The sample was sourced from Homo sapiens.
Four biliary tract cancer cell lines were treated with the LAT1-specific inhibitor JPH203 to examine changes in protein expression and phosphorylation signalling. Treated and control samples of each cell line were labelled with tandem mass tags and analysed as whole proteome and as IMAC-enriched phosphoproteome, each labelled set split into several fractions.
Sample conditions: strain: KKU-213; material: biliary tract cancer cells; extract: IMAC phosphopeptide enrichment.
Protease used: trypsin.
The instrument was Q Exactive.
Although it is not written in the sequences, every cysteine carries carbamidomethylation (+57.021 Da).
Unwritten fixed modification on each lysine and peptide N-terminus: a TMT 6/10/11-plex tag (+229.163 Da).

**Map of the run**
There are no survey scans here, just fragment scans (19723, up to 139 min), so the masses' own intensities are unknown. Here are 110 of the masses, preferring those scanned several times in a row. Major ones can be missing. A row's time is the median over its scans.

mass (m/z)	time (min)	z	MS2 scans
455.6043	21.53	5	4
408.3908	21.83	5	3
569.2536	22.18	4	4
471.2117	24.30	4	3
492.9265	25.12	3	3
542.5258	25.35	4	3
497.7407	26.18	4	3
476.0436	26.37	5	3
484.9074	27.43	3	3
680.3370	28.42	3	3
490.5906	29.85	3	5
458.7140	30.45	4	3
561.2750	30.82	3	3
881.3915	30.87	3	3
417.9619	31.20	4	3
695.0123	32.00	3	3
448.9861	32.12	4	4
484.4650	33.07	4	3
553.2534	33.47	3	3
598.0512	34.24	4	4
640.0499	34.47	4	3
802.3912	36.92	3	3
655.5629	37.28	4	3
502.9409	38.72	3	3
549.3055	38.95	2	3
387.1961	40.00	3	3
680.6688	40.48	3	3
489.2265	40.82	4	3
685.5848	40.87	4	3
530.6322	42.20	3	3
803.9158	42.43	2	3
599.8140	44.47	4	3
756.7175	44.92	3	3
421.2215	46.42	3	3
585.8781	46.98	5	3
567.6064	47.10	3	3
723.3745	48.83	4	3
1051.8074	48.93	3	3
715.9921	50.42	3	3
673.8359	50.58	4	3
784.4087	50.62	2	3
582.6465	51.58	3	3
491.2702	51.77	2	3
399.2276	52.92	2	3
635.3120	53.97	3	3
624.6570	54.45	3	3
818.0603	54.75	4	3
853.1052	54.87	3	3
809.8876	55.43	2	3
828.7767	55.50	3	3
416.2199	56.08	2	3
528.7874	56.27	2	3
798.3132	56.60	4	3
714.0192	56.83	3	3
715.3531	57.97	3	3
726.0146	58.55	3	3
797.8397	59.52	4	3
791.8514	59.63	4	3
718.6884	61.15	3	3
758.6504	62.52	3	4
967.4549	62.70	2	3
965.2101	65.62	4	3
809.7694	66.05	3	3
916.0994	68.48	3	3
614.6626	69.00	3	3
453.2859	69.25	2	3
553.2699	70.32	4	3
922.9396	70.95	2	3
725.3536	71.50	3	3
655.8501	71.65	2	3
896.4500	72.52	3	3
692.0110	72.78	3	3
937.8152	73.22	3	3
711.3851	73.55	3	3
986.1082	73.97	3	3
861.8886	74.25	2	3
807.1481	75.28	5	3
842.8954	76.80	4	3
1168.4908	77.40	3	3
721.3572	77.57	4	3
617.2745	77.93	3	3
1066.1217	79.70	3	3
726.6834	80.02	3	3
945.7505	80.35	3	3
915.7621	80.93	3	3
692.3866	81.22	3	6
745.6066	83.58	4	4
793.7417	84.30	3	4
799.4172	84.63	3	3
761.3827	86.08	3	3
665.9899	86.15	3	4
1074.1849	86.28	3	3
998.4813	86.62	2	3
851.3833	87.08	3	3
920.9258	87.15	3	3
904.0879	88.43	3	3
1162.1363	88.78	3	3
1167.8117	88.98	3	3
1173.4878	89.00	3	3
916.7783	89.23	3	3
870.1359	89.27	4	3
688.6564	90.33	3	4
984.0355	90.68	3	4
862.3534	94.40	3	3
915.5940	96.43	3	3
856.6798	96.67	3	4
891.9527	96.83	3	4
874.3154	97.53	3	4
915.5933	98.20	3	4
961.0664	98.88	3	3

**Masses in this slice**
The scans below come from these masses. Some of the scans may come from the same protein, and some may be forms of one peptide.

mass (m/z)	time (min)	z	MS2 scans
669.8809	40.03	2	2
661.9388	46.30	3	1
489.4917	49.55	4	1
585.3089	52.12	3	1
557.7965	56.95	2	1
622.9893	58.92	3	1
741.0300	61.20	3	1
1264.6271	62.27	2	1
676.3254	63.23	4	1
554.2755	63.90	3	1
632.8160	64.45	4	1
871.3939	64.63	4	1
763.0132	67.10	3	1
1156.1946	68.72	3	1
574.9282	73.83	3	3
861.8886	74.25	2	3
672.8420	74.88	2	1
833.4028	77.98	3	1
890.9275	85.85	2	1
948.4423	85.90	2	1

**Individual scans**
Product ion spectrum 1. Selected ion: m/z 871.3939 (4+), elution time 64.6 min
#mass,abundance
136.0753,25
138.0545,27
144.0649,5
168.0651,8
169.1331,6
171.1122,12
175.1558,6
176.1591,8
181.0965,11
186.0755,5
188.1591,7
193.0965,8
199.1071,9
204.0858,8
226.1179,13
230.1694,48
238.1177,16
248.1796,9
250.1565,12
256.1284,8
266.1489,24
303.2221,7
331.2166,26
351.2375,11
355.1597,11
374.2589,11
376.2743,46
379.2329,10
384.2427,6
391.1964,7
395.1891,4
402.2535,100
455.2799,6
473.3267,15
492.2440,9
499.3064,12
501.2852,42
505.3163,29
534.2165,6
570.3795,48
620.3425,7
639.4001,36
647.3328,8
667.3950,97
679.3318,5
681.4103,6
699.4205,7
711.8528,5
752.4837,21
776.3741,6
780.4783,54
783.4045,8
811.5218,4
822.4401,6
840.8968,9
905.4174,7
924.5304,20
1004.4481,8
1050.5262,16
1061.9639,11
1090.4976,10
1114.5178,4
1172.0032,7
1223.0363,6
First choice: TAPPALPT(+79.97)GYDSEEEEESRPM(+15.99)SYDEK
Confidence: speculative, 35%
Alternatives: TAPPALPTGYDS(+79.97)EEEEESRPM(+15.99)SYDEK - speculative, 30%; TAPPALPTGY(+79.97)DSEEEEESRPM(+15.99)SYDEK - speculative, 20%
The fragments leave the site open.
From: Bromodomain-containing protein 2 (BRD2, P25440)
Fragment matches (first sequence): 402.25 b2, 667.40 b5, 780.48 b6, 230.17 tag ion, 376.27 y1, 639.40 a5, 505.32 y2, 331.22 b1, 136.08 imm. Y, 266.15 internal APP, 752.48 a6, 1050.53 y7-CH4SO, 499.31 b3, 374.26 a2, 379.23 internal PPAL, 647.33 y9-CH4SO++, 783.40 y4, 303.22 a1, 620.34 y3, 384.24 b2-H2O, 679.33 y9++, 1114.52 y7

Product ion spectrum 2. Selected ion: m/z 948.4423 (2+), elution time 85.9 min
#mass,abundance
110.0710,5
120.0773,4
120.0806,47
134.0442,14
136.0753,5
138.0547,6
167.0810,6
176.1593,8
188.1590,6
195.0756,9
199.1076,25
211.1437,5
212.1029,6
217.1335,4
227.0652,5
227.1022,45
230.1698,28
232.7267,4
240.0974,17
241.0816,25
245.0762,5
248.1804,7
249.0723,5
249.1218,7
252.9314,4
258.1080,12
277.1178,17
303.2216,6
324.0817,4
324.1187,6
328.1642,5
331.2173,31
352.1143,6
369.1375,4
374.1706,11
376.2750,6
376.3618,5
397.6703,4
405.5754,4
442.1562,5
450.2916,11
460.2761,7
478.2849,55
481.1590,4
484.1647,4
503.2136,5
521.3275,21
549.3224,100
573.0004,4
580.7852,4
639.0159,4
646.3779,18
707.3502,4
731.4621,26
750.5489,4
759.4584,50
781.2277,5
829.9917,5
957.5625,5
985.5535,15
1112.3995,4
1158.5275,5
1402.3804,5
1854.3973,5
First choice: TFAPLPEFEQEEDD
Confidence: firm, 99%
From: E3 ubiquitin-protein ligase TRIM33 (TRIM33, Q9UPN9)
Fragment matches: 549.32 b3, 478.28 b2, 759.46 b5, 120.08 imm. F, 227.10 internal PE, 331.22 b1, 230.17 tag ion, 731.46 a5, 199.11 internal PE-CO, 521.33 a3, 646.38 b4, 277.12 internal EF, 240.10 internal EQ-H2O, 985.55 b7, 134.04 y1, 258.11 internal EQ, 374.17 internal PEF, 450.29 a2, 249.12 internal EF-CO, 460.28 b2-H2O, 303.22 a1, 227.07 internal ED-H2O, 503.21 internal PEFE, 211.14 internal PL, 245.08 internal ED, 249.07 y2, 957.56 a7

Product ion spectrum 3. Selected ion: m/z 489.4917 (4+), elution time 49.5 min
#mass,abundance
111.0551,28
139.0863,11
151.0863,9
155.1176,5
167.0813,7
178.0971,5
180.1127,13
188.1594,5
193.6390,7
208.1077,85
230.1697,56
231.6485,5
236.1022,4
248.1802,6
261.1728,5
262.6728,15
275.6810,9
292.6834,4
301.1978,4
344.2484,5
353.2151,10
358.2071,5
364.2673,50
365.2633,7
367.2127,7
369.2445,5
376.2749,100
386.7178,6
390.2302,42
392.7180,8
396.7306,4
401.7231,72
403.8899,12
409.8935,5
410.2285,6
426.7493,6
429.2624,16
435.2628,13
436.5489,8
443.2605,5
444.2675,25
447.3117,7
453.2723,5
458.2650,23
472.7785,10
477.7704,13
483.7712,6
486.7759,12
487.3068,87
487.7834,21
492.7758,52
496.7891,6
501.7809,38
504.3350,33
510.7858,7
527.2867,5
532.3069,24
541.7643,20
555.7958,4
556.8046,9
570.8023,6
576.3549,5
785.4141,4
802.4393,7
First choice: RYPSS(+79.97)ISSS(+79.97)PQK
Confidence: speculative, 30%
Alternatives: RYPS(+79.97)SISSS(+79.97)PQK - speculative, 25%; RYPSS(+79.97)IS(+79.97)SSPQK - speculative, 20%; RYPS(+79.97)SIS(+79.97)SSPQK - speculative, 15%
The fragments leave the site open.
From: Ubiquitin-associated protein 2-like (UBAP2L, Q14157)
Fragment matches (first sequence): 376.27 y1, 487.31 y2-NH3, 401.72 b5-H3PO4++, 230.17 tag ion, 501.78 b7-H3PO4++, 504.34 y2, 532.31 b2-NH3, 458.27 b6-H3PO4++, 541.76 b7-H2O++, 367.21 b4++, 193.64 b1++, 802.44 b5-H3PO4, 358.21 b4-H2O++, 292.68 y3-NH3++, 301.20 y3++

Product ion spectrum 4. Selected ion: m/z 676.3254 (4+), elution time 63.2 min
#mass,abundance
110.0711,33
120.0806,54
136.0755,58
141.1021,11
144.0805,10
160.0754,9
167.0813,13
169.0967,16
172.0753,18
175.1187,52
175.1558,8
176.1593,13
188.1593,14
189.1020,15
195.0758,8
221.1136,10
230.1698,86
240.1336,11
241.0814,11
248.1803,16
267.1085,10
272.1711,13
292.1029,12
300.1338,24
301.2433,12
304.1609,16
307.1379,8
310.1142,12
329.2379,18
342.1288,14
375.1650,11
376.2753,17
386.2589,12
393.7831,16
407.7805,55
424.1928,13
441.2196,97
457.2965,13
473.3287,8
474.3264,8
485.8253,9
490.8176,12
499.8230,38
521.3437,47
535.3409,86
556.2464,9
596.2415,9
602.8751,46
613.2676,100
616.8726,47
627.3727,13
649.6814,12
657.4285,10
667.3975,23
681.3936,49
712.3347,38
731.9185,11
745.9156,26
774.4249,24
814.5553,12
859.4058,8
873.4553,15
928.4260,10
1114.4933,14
First choice: VGAKPSAYEEGES(+79.97)FVGDHER
Confidence: firm, 99%
From: Actin remodeling regulator NHS (NHS, Q6T4R5)
Fragment matches: 613.27 y5, 441.22 y3, 535.34 b7++, 230.17 tag ion, 136.08 imm. Y, 407.78 b4++, 120.08 imm. F, 175.12 y1, 681.39 b9++, 616.87 b8++, 712.33 y6, 499.82 b6++, 110.07 imm. H, 745.92 b10++, 774.42 b11++, 329.24 b1, 304.16 y2, 873.46 b13-H3PO4++, 1114.49 y10-H3PO4, 424.19 y3-NH3, 457.30 b3, 301.24 a1, 490.82 b6-H2O++, 814.56 b4, 386.26 b2, 310.11 internal GDH, 267.11 internal HE, 928.43 y8-H3PO4, 221.11 y3++, 556.25 y4, 596.24 y5-NH3, 859.41 y7, 307.14 y5++

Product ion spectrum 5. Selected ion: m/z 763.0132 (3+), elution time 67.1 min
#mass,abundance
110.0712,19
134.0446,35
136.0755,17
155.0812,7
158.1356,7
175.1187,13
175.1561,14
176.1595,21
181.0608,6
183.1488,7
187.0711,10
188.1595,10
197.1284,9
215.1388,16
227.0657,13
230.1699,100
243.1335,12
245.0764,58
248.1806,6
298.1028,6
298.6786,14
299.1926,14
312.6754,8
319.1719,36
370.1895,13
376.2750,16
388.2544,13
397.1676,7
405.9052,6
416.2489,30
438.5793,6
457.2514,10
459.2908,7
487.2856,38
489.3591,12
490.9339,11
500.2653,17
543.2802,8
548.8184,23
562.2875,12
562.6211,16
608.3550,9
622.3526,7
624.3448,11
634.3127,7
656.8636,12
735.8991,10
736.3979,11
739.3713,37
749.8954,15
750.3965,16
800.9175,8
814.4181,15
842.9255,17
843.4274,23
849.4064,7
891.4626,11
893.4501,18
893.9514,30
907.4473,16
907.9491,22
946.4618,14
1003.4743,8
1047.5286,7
First choice: WAHDKFS(+79.97)GEEGEIED
Confidence: firm, 99%
From: Thyroid hormone receptor-associated protein 3 (THRAP3, Q9Y2W1)
Fragment matches: 230.17 tag ion, 245.08 y2-H2O, 487.29 b2, 739.37 b4, 134.04 y1, 416.25 b1, 843.43 b11-H3PO4++ iso1, 548.82 b5++, 907.95 b12-H3PO4++ iso1, 110.07 imm. H, 842.93 b11-H3PO4++, 750.40 b9-H3PO4++ iso1, 907.45 b12-H3PO4++, 749.90 b9-H3PO4++, 814.42 b10-H3PO4++, 388.25 a1, 370.19 b4++, 656.86 b7-H3PO4++, 624.34 b3, 312.68 b3++, 622.35 b6++, 459.29 a2

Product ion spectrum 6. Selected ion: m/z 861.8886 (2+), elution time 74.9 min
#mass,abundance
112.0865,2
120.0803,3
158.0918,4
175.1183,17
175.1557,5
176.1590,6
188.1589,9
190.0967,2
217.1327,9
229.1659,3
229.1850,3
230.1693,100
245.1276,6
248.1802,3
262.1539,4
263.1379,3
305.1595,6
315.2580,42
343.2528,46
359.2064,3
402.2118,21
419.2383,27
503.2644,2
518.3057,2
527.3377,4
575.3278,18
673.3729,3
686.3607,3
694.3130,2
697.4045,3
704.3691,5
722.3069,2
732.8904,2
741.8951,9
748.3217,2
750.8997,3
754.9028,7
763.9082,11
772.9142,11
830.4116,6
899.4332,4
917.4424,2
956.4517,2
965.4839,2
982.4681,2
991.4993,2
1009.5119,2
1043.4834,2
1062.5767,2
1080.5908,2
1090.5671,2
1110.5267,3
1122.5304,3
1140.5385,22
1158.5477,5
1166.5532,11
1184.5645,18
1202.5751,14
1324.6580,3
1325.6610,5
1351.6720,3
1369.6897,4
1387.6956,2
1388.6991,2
First choice: LPST(+79.97)SGS(+79.97)EGVPFR
Confidence: good, 85%
Alternatives: LPS(+79.97)TSGS(+79.97)EGVPFR - speculative, 5%; LPSTS(+79.97)GS(+79.97)EGVPFR - speculative, 5%
The fragments leave the site open.
From: Ephrin type-A receptor 2 (EPHA2, P29317)
Fragment matches (first sequence): 230.17 tag ion, 343.25 b1, 315.26 a1, 419.24 y3, 402.21 y3-NH3, 575.33 y5, 175.12 y1, 830.41 y8-H3PO4, 305.16 y2-NH3, 704.37 y6, 158.09 y1-NH3, 527.34 b3, 697.40 b5-H3PO4, 686.36 y6-H2O, 120.08 imm. F, 518.31 y4, 112.09 imm. R-NH3, 917.44 y9-H3PO4

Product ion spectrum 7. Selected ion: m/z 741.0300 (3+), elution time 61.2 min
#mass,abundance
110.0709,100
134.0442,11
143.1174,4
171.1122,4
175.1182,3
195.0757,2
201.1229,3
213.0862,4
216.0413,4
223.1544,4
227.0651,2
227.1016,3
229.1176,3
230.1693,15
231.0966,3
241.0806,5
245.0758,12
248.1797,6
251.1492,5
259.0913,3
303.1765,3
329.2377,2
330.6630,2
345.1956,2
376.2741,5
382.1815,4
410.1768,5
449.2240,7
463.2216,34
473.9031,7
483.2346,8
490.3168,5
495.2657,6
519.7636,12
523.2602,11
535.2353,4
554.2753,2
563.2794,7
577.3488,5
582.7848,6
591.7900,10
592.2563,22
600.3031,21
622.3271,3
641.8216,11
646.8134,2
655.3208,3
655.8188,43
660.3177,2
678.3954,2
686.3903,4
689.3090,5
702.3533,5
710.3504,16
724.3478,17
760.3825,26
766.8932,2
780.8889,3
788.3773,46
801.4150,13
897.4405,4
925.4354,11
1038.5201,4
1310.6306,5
First choice: VLEDDPEATY(+79.97)TTSGGK
Confidence: fair, 65%
Alternatives: VLEDDPEATYT(+79.97)TSGGK - speculative, 15%
The fragments leave the site open.
From: Ephrin type-A receptor 2 (EPHA2, P29317)
Fragment matches (first sequence): 230.17 tag ion, 801.42 b5, 376.27 y1, 490.32 y3, 577.35 y4, 216.04 imm. Y(ph), 686.39 b4, 678.40 y5, 329.24 b1

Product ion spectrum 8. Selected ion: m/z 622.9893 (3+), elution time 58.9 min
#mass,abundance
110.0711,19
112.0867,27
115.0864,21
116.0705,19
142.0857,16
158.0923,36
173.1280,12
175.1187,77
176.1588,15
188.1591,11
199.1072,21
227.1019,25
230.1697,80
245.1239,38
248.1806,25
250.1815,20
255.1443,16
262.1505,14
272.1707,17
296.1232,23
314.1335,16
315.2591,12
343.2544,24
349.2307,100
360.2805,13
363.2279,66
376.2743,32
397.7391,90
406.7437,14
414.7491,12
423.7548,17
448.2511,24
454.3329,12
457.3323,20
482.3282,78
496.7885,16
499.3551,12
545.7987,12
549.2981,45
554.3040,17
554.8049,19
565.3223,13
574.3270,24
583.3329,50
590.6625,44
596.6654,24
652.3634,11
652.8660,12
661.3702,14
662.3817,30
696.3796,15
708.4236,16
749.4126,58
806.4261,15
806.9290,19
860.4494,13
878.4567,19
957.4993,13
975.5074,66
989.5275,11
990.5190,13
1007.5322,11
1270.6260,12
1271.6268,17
First choice: no confident match

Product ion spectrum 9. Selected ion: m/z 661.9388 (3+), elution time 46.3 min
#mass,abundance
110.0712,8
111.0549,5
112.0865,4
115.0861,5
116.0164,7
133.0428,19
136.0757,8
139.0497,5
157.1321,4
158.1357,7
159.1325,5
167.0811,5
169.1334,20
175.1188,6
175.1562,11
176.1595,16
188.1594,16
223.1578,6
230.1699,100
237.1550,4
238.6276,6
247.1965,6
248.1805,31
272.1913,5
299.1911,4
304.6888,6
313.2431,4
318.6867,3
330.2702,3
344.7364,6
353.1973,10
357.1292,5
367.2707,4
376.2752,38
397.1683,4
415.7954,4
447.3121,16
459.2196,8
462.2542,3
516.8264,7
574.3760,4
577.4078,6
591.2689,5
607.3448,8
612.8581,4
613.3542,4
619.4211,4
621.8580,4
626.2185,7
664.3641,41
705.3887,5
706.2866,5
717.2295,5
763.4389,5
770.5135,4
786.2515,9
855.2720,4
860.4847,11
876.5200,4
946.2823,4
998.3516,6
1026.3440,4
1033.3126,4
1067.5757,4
First choice: S(+79.97)CCSCCPVGCAK
Confidence: firm, 99%
From: Metallothionein-2 (MT2A, P02795) (or a close relative)
Fragment matches: 230.17 tag ion, 664.36 y4, 376.28 y1, 133.04 imm. C(cam), 447.31 y2, 860.48 y6, 786.25 b4-H2O, 607.34 y3, 459.22 b2-H3PO4, 717.23 b3, 763.44 y5, 706.29 b4-H3PO4, 1026.34 b6-H3PO4, 946.28 b5-H2O, 397.17 b1

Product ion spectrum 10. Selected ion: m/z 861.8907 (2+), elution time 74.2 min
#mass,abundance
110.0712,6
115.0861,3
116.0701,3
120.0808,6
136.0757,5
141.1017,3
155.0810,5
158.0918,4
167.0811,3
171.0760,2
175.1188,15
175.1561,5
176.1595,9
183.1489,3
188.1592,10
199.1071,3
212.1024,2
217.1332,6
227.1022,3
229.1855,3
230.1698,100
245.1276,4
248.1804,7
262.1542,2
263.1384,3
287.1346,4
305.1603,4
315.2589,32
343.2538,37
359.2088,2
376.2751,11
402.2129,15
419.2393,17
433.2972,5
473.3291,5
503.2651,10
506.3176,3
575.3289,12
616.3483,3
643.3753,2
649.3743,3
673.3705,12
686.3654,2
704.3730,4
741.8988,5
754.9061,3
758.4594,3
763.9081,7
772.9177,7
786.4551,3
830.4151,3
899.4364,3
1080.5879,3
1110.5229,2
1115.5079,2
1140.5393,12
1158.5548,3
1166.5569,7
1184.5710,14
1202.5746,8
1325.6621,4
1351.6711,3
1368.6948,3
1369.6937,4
First choice: LPS(+79.97)TSGS(+79.97)EGVPFR
Confidence: speculative, 35%
Alternatives: LPSTS(+79.97)GS(+79.97)EGVPFR - speculative, 25%; LPST(+79.97)SGS(+79.97)EGVPFR - speculative, 15%; LPS(+79.97)TS(+79.97)GSEGVPFR - speculative, 15%
The fragments leave the site open.
From: Ephrin type-A receptor 2 (EPHA2, P29317)
Fragment matches (first sequence): 230.17 tag ion, 343.25 b1, 315.26 a1, 419.24 y3, 175.12 y1, 402.21 y3-NH3, 575.33 y5, 120.08 imm. F, 704.37 y6, 305.16 y2-NH3, 158.09 y1-NH3, 830.42 y8-H3PO4, 686.37 y6-H2O

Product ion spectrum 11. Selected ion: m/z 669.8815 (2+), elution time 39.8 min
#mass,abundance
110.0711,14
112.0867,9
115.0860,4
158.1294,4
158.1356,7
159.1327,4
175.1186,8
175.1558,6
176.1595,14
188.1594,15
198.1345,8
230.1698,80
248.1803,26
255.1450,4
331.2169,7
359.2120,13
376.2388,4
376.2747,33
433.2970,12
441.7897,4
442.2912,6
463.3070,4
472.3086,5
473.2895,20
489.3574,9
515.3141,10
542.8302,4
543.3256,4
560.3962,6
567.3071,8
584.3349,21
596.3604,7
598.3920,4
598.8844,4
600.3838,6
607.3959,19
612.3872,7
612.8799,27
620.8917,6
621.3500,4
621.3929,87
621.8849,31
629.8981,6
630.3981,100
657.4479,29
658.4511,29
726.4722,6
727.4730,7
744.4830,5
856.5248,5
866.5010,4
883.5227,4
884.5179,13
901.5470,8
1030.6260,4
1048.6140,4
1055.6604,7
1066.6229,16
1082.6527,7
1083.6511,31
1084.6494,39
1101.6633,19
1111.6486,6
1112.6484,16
First choice: ERS(+79.97)PALK
Confidence: firm, 99%
From: Thyroid hormone receptor-associated protein 3 (THRAP3, Q9Y2W1)
Fragment matches: 230.17 tag ion, 376.27 y1, 657.45 y4, 584.33 b3-H3PO4, 359.21 b1, 515.31 b2, 489.36 y2, 112.09 imm. R-NH3, 331.22 a1, 726.47 y5-H3PO4, 560.40 y3, 620.89 precursor-H3PO4++, 441.79 y6-H3PO4++

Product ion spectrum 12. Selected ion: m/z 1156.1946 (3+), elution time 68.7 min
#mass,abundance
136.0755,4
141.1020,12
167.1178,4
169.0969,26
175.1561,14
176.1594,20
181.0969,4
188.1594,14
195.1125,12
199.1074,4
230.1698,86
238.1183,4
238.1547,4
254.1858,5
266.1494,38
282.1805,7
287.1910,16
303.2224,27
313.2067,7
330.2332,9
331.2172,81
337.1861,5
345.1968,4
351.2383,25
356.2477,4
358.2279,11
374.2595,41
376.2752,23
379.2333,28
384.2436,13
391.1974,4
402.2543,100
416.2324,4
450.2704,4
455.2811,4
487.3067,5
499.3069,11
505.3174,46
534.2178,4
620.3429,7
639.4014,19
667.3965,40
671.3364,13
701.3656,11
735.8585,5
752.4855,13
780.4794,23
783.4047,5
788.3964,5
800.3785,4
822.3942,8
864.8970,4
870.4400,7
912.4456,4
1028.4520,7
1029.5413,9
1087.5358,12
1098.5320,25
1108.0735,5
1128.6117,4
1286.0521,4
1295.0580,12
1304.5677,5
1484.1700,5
First choice: TAPPALPTGYDS(+79.97)EEEEESRPMSYDEK
Confidence: fair, 70%
Alternatives: TAPPALPT(+79.97)GYDSEEEEESRPMSYDEK - speculative, 25%
The fragments leave the site open.
From: Bromodomain-containing protein 2 (BRD2, P25440)
Fragment matches (first sequence): 402.25 b2, 230.17 tag ion, 331.22 b1, 505.32 y2, 374.26 a2, 667.40 b5, 266.15 internal APP, 379.23 internal PPAL, 303.22 a1, 169.10 internal AP, 1098.53 y7, 376.28 y1, 780.48 b6, 639.40 a5, 384.24 b2-H2O, 671.34 y9++, 752.49 a6, 195.11 internal PP, 1295.06 y20-H3PO4++, 141.10 internal AP-CO, 499.31 b3, 282.18 internal PAL, 620.34 y3, 1028.45 y15-H3PO4++, 870.44 y5, 487.31 y2-H2O, 735.86 y10++, 1484.17 y24-H3PO4++, 337.19 internal APPA, 783.40 y4, 534.22 internal PTGYD, 167.12 internal PP-CO, 800.38 y11++, 181.10 internal PT-H2O, 864.90 y12++, 199.11 internal PT, 136.08 imm. Y

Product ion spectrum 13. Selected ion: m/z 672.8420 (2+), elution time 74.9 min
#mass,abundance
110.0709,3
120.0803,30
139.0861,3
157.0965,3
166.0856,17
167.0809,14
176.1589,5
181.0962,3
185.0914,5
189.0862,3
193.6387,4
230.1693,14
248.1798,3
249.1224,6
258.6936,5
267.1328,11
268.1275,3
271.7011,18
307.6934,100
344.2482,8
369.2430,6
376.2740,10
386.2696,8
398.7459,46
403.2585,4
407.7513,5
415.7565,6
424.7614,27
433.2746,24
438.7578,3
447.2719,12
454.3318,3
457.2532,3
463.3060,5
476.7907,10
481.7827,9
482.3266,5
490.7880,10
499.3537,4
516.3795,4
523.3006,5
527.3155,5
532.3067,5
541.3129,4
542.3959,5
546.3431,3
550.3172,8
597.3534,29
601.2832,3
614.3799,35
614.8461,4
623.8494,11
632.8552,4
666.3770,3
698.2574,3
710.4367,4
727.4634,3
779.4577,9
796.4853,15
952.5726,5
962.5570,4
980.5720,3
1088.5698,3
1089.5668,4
First choice: RIDIS(+79.97)PSTF
Confidence: firm, 99%
From: Thyroid hormone receptor-associated protein 3 (THRAP3, Q9Y2W1)
Fragment matches: 398.75 b5-H3PO4++, 614.38 b3, 120.08 imm. F, 597.35 b3-NH3, 166.09 y1, 796.49 b5-H3PO4, 230.17 tag ion, 447.27 b6-H3PO4++, 267.13 y2, 623.85 precursor-H3PO4++, 490.79 b7-H3PO4++, 386.27 b1, 249.12 y2-H2O, 482.33 b2-NH3, 710.44 b4-NH3, 541.31 b8-H3PO4++, 499.35 b2, 727.46 b4, 980.57 b7-H3PO4

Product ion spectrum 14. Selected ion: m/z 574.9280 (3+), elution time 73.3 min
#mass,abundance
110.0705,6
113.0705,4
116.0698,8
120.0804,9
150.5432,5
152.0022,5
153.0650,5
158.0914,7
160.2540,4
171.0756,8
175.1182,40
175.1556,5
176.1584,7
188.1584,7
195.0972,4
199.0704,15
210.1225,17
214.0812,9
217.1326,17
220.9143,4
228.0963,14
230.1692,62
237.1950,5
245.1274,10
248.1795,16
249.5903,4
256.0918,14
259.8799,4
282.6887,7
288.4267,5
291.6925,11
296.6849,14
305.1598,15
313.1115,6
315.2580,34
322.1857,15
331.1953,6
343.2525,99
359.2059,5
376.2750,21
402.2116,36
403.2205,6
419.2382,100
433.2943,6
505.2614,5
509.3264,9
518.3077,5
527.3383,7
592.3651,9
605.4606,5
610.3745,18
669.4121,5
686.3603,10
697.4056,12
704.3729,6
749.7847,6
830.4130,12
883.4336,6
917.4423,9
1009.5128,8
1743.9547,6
Same neutral mass as scan 6, in a different charge state, but 2 min earlier. The peaks in common include that scan's b1, b3, y1, y3, y4 and y6.
First choice: LPST(+79.97)SGS(+79.97)EGVPFR
Confidence: fair, 80%
Alternatives: LPS(+79.97)TSGS(+79.97)EGVPFR - speculative, 10%; LPSTS(+79.97)GS(+79.97)EGVPFR - speculative, 10%
The fragments leave the site open.
From: Ephrin type-A receptor 2 (EPHA2, P29317)
Fragment matches (first sequence): 419.24 y3, 343.25 b1, 230.17 tag ion, 175.12 y1, 402.21 y3-NH3, 315.26 a1, 610.37 b4-H3PO4, 210.12 y3++, 217.13 internal PF-CO, 305.16 y2-NH3, 322.19 y2, 697.41 b5-H3PO4, 830.41 y8-H3PO4, 245.13 internal PF, 686.36 y6-H2O, 917.44 y9-H3PO4, 509.33 b3-H2O, 120.08 imm. F, 158.09 y1-NH3, 527.34 b3, 704.37 y6, 518.31 y4

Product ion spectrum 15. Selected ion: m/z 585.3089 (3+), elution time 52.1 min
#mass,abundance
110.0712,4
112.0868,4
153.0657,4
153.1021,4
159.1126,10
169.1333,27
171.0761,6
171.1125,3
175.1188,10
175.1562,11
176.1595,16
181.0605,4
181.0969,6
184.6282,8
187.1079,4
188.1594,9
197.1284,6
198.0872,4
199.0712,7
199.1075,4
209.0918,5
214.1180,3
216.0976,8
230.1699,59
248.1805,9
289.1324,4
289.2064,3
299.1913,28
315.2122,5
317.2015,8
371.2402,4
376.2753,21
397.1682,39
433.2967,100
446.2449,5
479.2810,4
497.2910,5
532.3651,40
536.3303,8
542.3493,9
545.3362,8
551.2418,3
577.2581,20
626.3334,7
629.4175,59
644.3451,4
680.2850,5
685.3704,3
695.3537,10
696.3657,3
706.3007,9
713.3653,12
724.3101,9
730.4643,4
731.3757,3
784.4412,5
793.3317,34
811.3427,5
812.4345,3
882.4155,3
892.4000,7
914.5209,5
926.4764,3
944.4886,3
First choice: S(+79.97)PTESVNTPVGK
Confidence: firm, 98%
From: MAP kinase-activating death domain protein (MADD, Q8WXG6)
Fragment matches: 433.30 y2, 629.42 y4, 230.17 tag ion, 532.37 y3, 397.17 b1, 793.33 b5-H2O, 169.13 internal PV-CO, 376.28 y1, 577.26 b3-H2O, 713.37 b5-H3PO4, 159.11 internal SV-CO, 724.31 b4, 706.30 b4-H2O, 216.10 internal NT, 626.33 b4-H3PO4, 892.40 b6-H2O, 181.10 internal PT-H2O, 197.13 internal PV, 811.34 b5, 315.21 y4++, 497.29 b3-H3PO4, 199.11 internal PT, 730.46 y5, 187.11 internal SV, 198.09 internal NT-H2O, 812.43 b6-H3PO4, 171.11 internal PT-CO, 214.12 internal VN, 926.48 b7-H3PO4

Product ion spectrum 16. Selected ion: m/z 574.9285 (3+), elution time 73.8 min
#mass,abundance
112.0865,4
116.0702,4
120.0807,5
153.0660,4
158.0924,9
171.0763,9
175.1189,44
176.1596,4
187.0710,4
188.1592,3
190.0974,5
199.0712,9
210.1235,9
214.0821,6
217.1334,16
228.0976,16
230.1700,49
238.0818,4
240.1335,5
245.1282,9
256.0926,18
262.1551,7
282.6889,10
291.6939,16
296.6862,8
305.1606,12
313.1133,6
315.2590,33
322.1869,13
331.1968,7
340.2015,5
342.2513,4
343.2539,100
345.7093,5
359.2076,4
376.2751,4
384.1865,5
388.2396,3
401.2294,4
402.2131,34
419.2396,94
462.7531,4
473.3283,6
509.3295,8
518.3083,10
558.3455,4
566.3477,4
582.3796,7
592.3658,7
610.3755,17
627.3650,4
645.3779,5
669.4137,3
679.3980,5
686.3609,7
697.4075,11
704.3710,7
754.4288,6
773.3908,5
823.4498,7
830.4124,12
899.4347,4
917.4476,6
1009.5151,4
The same neutral mass as scan 6, at another charge. A modification may sit on another residue here, which would move the fragments between the two sites. Recurring here: that scan's b1, y1, y3, y4 and y6.
First choice: LPS(+79.97)TSGS(+79.97)EGVPFR
Confidence: fair, 75%
Alternatives: LPST(+79.97)SGS(+79.97)EGVPFR - speculative, 25%
The fragments leave the site open.
From: Ephrin type-A receptor 2 (EPHA2, P29317)
Fragment matches (first sequence): 343.25 b1, 419.24 y3, 230.17 tag ion, 175.12 y1, 402.21 y3-NH3, 315.26 a1, 610.38 b4-H3PO4, 217.13 internal PF-CO, 322.19 y2, 305.16 y2-NH3, 830.41 y8-H3PO4, 697.41 b5-H3PO4, 518.31 y4, 245.13 internal PF, 158.09 y1-NH3, 210.12 y3++, 509.33 b3-H3PO4, 704.37 y6, 686.36 y6-H2O, 917.45 y9-H3PO4, 754.43 b6-H3PO4, 120.08 imm. F, 773.39 y7-H3PO4, 187.07 internal EG, 112.09 imm. R-NH3, 401.23 y3-H2O

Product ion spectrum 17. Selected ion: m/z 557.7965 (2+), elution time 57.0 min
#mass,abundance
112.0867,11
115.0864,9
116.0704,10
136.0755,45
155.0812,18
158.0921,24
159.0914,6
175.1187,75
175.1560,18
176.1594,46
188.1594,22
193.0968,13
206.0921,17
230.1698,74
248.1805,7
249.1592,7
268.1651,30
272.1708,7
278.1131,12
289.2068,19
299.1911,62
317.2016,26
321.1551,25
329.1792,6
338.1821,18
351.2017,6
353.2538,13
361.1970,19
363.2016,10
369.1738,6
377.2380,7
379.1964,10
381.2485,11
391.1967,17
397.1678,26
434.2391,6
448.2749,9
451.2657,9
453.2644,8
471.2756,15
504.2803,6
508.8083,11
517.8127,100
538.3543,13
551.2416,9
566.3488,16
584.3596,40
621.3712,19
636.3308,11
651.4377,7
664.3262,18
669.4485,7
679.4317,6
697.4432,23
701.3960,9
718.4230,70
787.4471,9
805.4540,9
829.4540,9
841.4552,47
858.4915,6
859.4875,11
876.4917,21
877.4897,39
First choice: S(+79.97)PGLIYR
Confidence: firm, 99%
From: Actin remodeling regulator NHS (NHS, Q6T4R5)
Fragment matches: 175.12 y1, 230.17 tag ion, 718.42 y6, 136.08 imm. Y, 268.17 internal PGL, 397.17 b1, 321.16 y2-NH3, 158.09 y1-NH3, 621.37 y5, 338.18 y2, 664.33 b4, 566.35 b4-H3PO4, 636.33 a4, 112.09 imm. R-NH3, 381.25 internal PGLI, 508.81 precursor-H3PO4++, 551.24 b3, 451.27 y3, 701.40 y6-NH3, 453.26 b3-H3PO4, 679.43 b5-H3PO4, 351.20 y6-NH3++, 434.24 y3-NH3, 369.17 a1

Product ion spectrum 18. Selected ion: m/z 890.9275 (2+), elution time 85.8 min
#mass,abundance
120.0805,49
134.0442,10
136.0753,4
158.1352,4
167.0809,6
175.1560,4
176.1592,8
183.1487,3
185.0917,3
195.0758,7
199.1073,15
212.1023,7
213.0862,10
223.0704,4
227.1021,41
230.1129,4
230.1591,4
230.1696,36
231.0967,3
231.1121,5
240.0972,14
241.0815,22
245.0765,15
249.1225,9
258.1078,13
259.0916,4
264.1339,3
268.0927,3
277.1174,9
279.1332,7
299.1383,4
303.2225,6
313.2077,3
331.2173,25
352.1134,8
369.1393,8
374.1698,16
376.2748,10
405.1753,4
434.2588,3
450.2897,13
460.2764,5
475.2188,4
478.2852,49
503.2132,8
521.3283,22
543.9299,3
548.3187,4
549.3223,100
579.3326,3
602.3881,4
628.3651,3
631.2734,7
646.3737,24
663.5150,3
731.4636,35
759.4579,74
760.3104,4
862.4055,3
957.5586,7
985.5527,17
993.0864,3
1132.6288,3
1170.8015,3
Against scan 2, this peptide measures about 115.03 Da lighter. Recurring here: that scan's b1, b2, b3, b4, b5, b7 and y1.
First choice: TFAPLPEFEQEED
Confidence: firm, 99%
From: E3 ubiquitin-protein ligase TRIM33 (TRIM33, Q9UPN9)
Fragment matches: 549.32 b3, 759.46 b5, 478.29 b2, 120.08 imm. F, 227.10 internal PE, 230.17 tag ion, 731.46 a5, 331.22 b1, 646.37 b4, 241.08 internal EE-H2O, 521.33 a3, 985.55 b7, 374.17 internal PEF, 245.08 y2-H2O, 199.11 internal PE-CO, 240.10 internal EQ-H2O, 258.11 internal EQ, 450.29 a2, 134.04 y1, 277.12 internal EF, 249.12 internal EF-CO, 503.21 internal PEFE, 957.56 a7, 631.27 internal PEFEQ, 303.22 a1, 460.28 b2-H2O, 259.09 internal EE, 230.11 internal EQ-CO, 760.31 internal PEFEQE, 405.18 internal FEQ, 1132.63 b8, 231.10 internal EE-CO, 628.37 b4-H2O

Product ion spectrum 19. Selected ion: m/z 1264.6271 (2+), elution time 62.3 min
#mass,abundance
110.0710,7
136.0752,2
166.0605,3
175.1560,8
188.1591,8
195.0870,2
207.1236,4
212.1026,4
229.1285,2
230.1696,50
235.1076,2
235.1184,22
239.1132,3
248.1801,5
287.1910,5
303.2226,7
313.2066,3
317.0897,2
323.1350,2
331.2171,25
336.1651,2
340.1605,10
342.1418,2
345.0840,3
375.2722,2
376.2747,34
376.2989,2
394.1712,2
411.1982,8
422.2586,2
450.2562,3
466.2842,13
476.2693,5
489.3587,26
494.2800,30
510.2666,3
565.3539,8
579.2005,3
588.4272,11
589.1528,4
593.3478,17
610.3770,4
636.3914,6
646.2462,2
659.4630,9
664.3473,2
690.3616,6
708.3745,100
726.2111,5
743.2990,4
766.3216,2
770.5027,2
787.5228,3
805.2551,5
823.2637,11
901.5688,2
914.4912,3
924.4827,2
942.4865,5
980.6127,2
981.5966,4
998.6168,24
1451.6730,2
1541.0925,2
First choice: TYVDPHTY(+79.97)EDPNQAVLK
Confidence: tentative, 60%
Alternatives: TYVDPHT(+79.97)YEDPNQAVLK - tentative, 40%
The fragments leave the site open.
From: Ephrin type-A receptor 2 (EPHA2, P29317)
Fragment matches (first sequence): 708.37 b4, 230.17 tag ion, 376.27 y1, 494.28 b2, 489.36 y2, 331.22 b1, 998.62 y7, 235.12 internal PH, 593.35 b3, 466.28 a2, 823.26 internal PHTY(+79.97)ED, 588.43 y3, 340.16 internal PNQ, 659.46 y4, 565.35 a3, 411.20 internal PNQA, 110.07 imm. H, 303.22 a1, 690.36 b4-H2O, 476.27 b2-H2O, 942.49 b6, 212.10 internal PN, 207.12 internal PH-CO, 589.15 internal TY(+79.97)ED, 981.60 y7-NH3, 345.08 internal TY(+79.97), 239.11 internal HT, 510.27 internal PNQAV, 787.52 y5, 914.49 a6, 336.17 internal PHT, 924.48 b6-H2O, 136.08 imm. Y, 317.09 internal TY(+79.97)-CO, 901.57 y6, 770.50 y5-NH3

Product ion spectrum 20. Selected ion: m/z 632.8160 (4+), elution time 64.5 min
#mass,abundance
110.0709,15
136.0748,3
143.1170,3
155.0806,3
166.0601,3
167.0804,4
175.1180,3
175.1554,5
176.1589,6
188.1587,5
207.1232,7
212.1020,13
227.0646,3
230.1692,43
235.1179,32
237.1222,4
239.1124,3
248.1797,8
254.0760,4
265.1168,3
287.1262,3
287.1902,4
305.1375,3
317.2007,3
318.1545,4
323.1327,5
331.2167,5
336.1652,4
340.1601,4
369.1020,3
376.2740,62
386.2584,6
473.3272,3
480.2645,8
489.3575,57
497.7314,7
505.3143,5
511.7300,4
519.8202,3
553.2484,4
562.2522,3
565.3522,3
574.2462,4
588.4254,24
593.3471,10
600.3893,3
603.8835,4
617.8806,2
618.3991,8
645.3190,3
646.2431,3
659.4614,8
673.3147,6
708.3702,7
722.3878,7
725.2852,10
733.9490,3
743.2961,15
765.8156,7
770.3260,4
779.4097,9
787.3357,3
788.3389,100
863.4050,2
First choice: TY(+79.97)VDPHTYEDPNQAVLK
Confidence: firm, 99%
From: Ephrin type-A receptor 2 (EPHA2, P29317)
Fragment matches: 788.34 b4, 376.27 y1, 489.36 y2, 230.17 tag ion, 235.12 internal PH, 588.43 y3, 110.07 imm. H, 743.30 internal PHTYED, 212.10 internal PN, 659.46 y4, 765.82 b10++, 207.12 internal PH-CO, 673.31 b3, 331.22 b1, 770.33 b4-H2O, 336.17 internal PHT, 511.73 b6++, 553.25 b7-H2O++, 574.25 b2, 237.12 internal TY-CO, 340.16 internal PNQ, 318.15 internal PHT-H2O, 239.11 internal HT, 645.32 a3, 562.25 b7++, 136.07 imm. Y, 265.12 internal TY

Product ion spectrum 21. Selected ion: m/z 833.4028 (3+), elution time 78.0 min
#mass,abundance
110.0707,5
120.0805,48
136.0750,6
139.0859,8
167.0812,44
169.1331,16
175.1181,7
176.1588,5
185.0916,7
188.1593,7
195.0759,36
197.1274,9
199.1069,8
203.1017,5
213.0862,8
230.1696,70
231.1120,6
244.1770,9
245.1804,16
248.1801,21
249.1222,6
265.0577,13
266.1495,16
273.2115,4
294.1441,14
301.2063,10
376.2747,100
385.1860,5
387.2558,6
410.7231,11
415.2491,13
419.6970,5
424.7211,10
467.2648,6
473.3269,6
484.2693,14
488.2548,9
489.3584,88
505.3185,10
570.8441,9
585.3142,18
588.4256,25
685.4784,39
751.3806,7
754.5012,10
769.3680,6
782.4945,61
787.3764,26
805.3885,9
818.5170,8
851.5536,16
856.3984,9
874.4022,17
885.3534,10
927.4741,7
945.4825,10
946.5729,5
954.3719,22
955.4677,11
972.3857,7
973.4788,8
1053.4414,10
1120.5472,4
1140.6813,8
First choice: ANS(+79.97)TSDSVFTETPS(+79.97)PVLK
Confidence: fair, 65%
Alternatives: ANST(+79.97)SDSVFTETPS(+79.97)PVLK - speculative, 15%; ANSTS(+79.97)DSVFTETPS(+79.97)PVLK - speculative, 10%
The fragments leave the site open.
From: Cdc42 effector protein 3 (CDC42EP3, Q9UKI2)
Fragment matches (first sequence): 376.27 y1, 489.36 y2, 230.17 tag ion, 120.08 imm. F, 685.48 y4, 787.38 b6-H3PO4, 588.43 y3, 954.37 b7-H2O, 585.31 b4-H3PO4, 874.40 b7-H3PO4, 169.13 internal PV-CO, 851.55 y6-H3PO4, 245.18 y2++, 484.27 b3-H3PO4, 415.25 b2, 265.06 internal PS(+79.97), 301.21 b1, 1053.44 b8-H2O, 754.50 y5-H3PO4, 885.35 b6, 197.13 internal PV, 199.11 internal TP, 973.48 b8-H3PO4, 972.39 b7, 249.12 internal FT, 231.11 internal FT-H2O, 387.26 a2, 1120.55 b9-H3PO4, 273.21 a1

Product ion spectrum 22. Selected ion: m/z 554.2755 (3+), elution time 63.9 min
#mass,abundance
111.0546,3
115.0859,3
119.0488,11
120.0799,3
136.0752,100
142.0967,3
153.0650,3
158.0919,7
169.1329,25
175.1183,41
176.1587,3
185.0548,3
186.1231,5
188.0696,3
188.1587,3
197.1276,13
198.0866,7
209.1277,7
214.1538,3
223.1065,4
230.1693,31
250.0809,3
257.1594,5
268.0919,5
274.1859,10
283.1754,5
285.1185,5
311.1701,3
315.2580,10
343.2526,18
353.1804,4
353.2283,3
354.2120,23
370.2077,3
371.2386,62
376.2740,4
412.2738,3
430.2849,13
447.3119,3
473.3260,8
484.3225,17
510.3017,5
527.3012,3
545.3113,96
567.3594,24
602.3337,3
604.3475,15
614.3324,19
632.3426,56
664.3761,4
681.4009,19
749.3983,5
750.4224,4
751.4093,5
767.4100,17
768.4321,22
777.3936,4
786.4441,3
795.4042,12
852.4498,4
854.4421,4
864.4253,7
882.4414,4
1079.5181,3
First choice: LSDSYSNT(+79.97)LPVR
Confidence: firm, 99%
From: BAR/IMD domain-containing adapter protein 2 (BAIAP2, Q9UQB8)
Fragment matches: 136.08 imm. Y, 545.31 b3, 371.24 y3, 632.34 b4, 175.12 y1, 230.17 tag ion, 169.13 internal PV-CO, 567.36 y5-H3PO4, 354.21 y3-NH3, 768.43 y7-H3PO4, 681.40 y6-H3PO4, 614.33 b4-H2O, 343.25 b1, 767.41 a5, 484.32 y4, 604.35 a4, 197.13 internal PV, 430.28 b2, 795.40 b5, 274.19 y2, 315.26 a1, 864.43 b6-H2O, 158.09 y1-NH3, 186.12 y3++, 257.16 y2-NH3, 777.39 b5-H2O, 882.44 b6, 854.44 a6, 412.27 b2-H2O, 527.30 b3-H2O, 1079.52 b8-H3PO4, 353.23 y3-H2O

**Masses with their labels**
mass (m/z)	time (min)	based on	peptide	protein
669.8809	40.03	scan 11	ERS(+79.97)PALK	THRAP3
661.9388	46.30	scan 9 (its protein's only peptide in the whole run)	S(+79.97)CCSCCPVGCAK	MT2A (or a close relative) (rests on one peptide)
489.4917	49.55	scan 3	RYPSS(+79.97)ISSS(+79.97)PQK (site uncertain)	UBAP2L
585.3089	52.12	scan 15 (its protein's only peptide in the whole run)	S(+79.97)PTESVNTPVGK	MADD (rests on one peptide)
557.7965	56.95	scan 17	S(+79.97)PGLIYR	NHS
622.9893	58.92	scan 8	unknown	-
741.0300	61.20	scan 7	VLEDDPEATY(+79.97)TTSGGK (site uncertain)	EPHA2
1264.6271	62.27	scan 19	TYVDPHTY(+79.97)EDPNQAVLK (site uncertain)	EPHA2
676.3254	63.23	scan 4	VGAKPSAYEEGES(+79.97)FVGDHER	NHS
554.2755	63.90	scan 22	LSDSYSNT(+79.97)LPVR	BAIAP2
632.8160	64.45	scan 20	TY(+79.97)VDPHTYEDPNQAVLK	EPHA2
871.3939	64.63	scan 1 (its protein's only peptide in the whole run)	TAPPALPT(+79.97)GYDSEEEEESRPM(+15.99)SYDEK (site uncertain)	BRD2 (rests on one peptide)
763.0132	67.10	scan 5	WAHDKFS(+79.97)GEEGEIED	THRAP3
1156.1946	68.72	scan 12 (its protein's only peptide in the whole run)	TAPPALPTGYDS(+79.97)EEEEESRPMSYDEK (site uncertain)	BRD2 (rests on one peptide)
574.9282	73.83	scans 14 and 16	LPST(+79.97)SGS(+79.97)EGVPFR (site uncertain)	EPHA2
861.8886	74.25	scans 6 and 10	LPST(+79.97)SGS(+79.97)EGVPFR (site uncertain)	EPHA2
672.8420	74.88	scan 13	RIDIS(+79.97)PSTF	THRAP3
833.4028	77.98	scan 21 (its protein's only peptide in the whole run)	ANS(+79.97)TSDSVFTETPS(+79.97)PVLK (site uncertain)	CDC42EP3 (rests on one peptide)
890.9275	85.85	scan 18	TFAPLPEFEQEED	TRIM33
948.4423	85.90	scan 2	TFAPLPEFEQEEDD	TRIM33

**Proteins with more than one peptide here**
- Scans 2 and 18: 2 peptides of E3 ubiquitin-protein ligase TRIM33 (TRIM33, Q9UPN9). These scans cover residues 1085-1098 of its 1127 residues.
- Scans 4 and 17: 2 peptides of Actin remodeling regulator NHS (NHS, Q6T4R5). These scans cover residues 521-540 and 1499-1505 of its 1651 residues.
- Scans 5, 11 and 13: 3 peptides of Thyroid hormone receptor-associated protein 3 (THRAP3, Q9Y2W1). These scans cover residues 246-252, 678-686 and 922-936 of its 955 residues.
- Scans 6, 7, 10, 14, 16, 19 and 20: 3 peptides of Ephrin type-A receptor 2 (EPHA2, P29317). These scans cover residues 587-603, 763-778 and 895-907 of its 976 residues.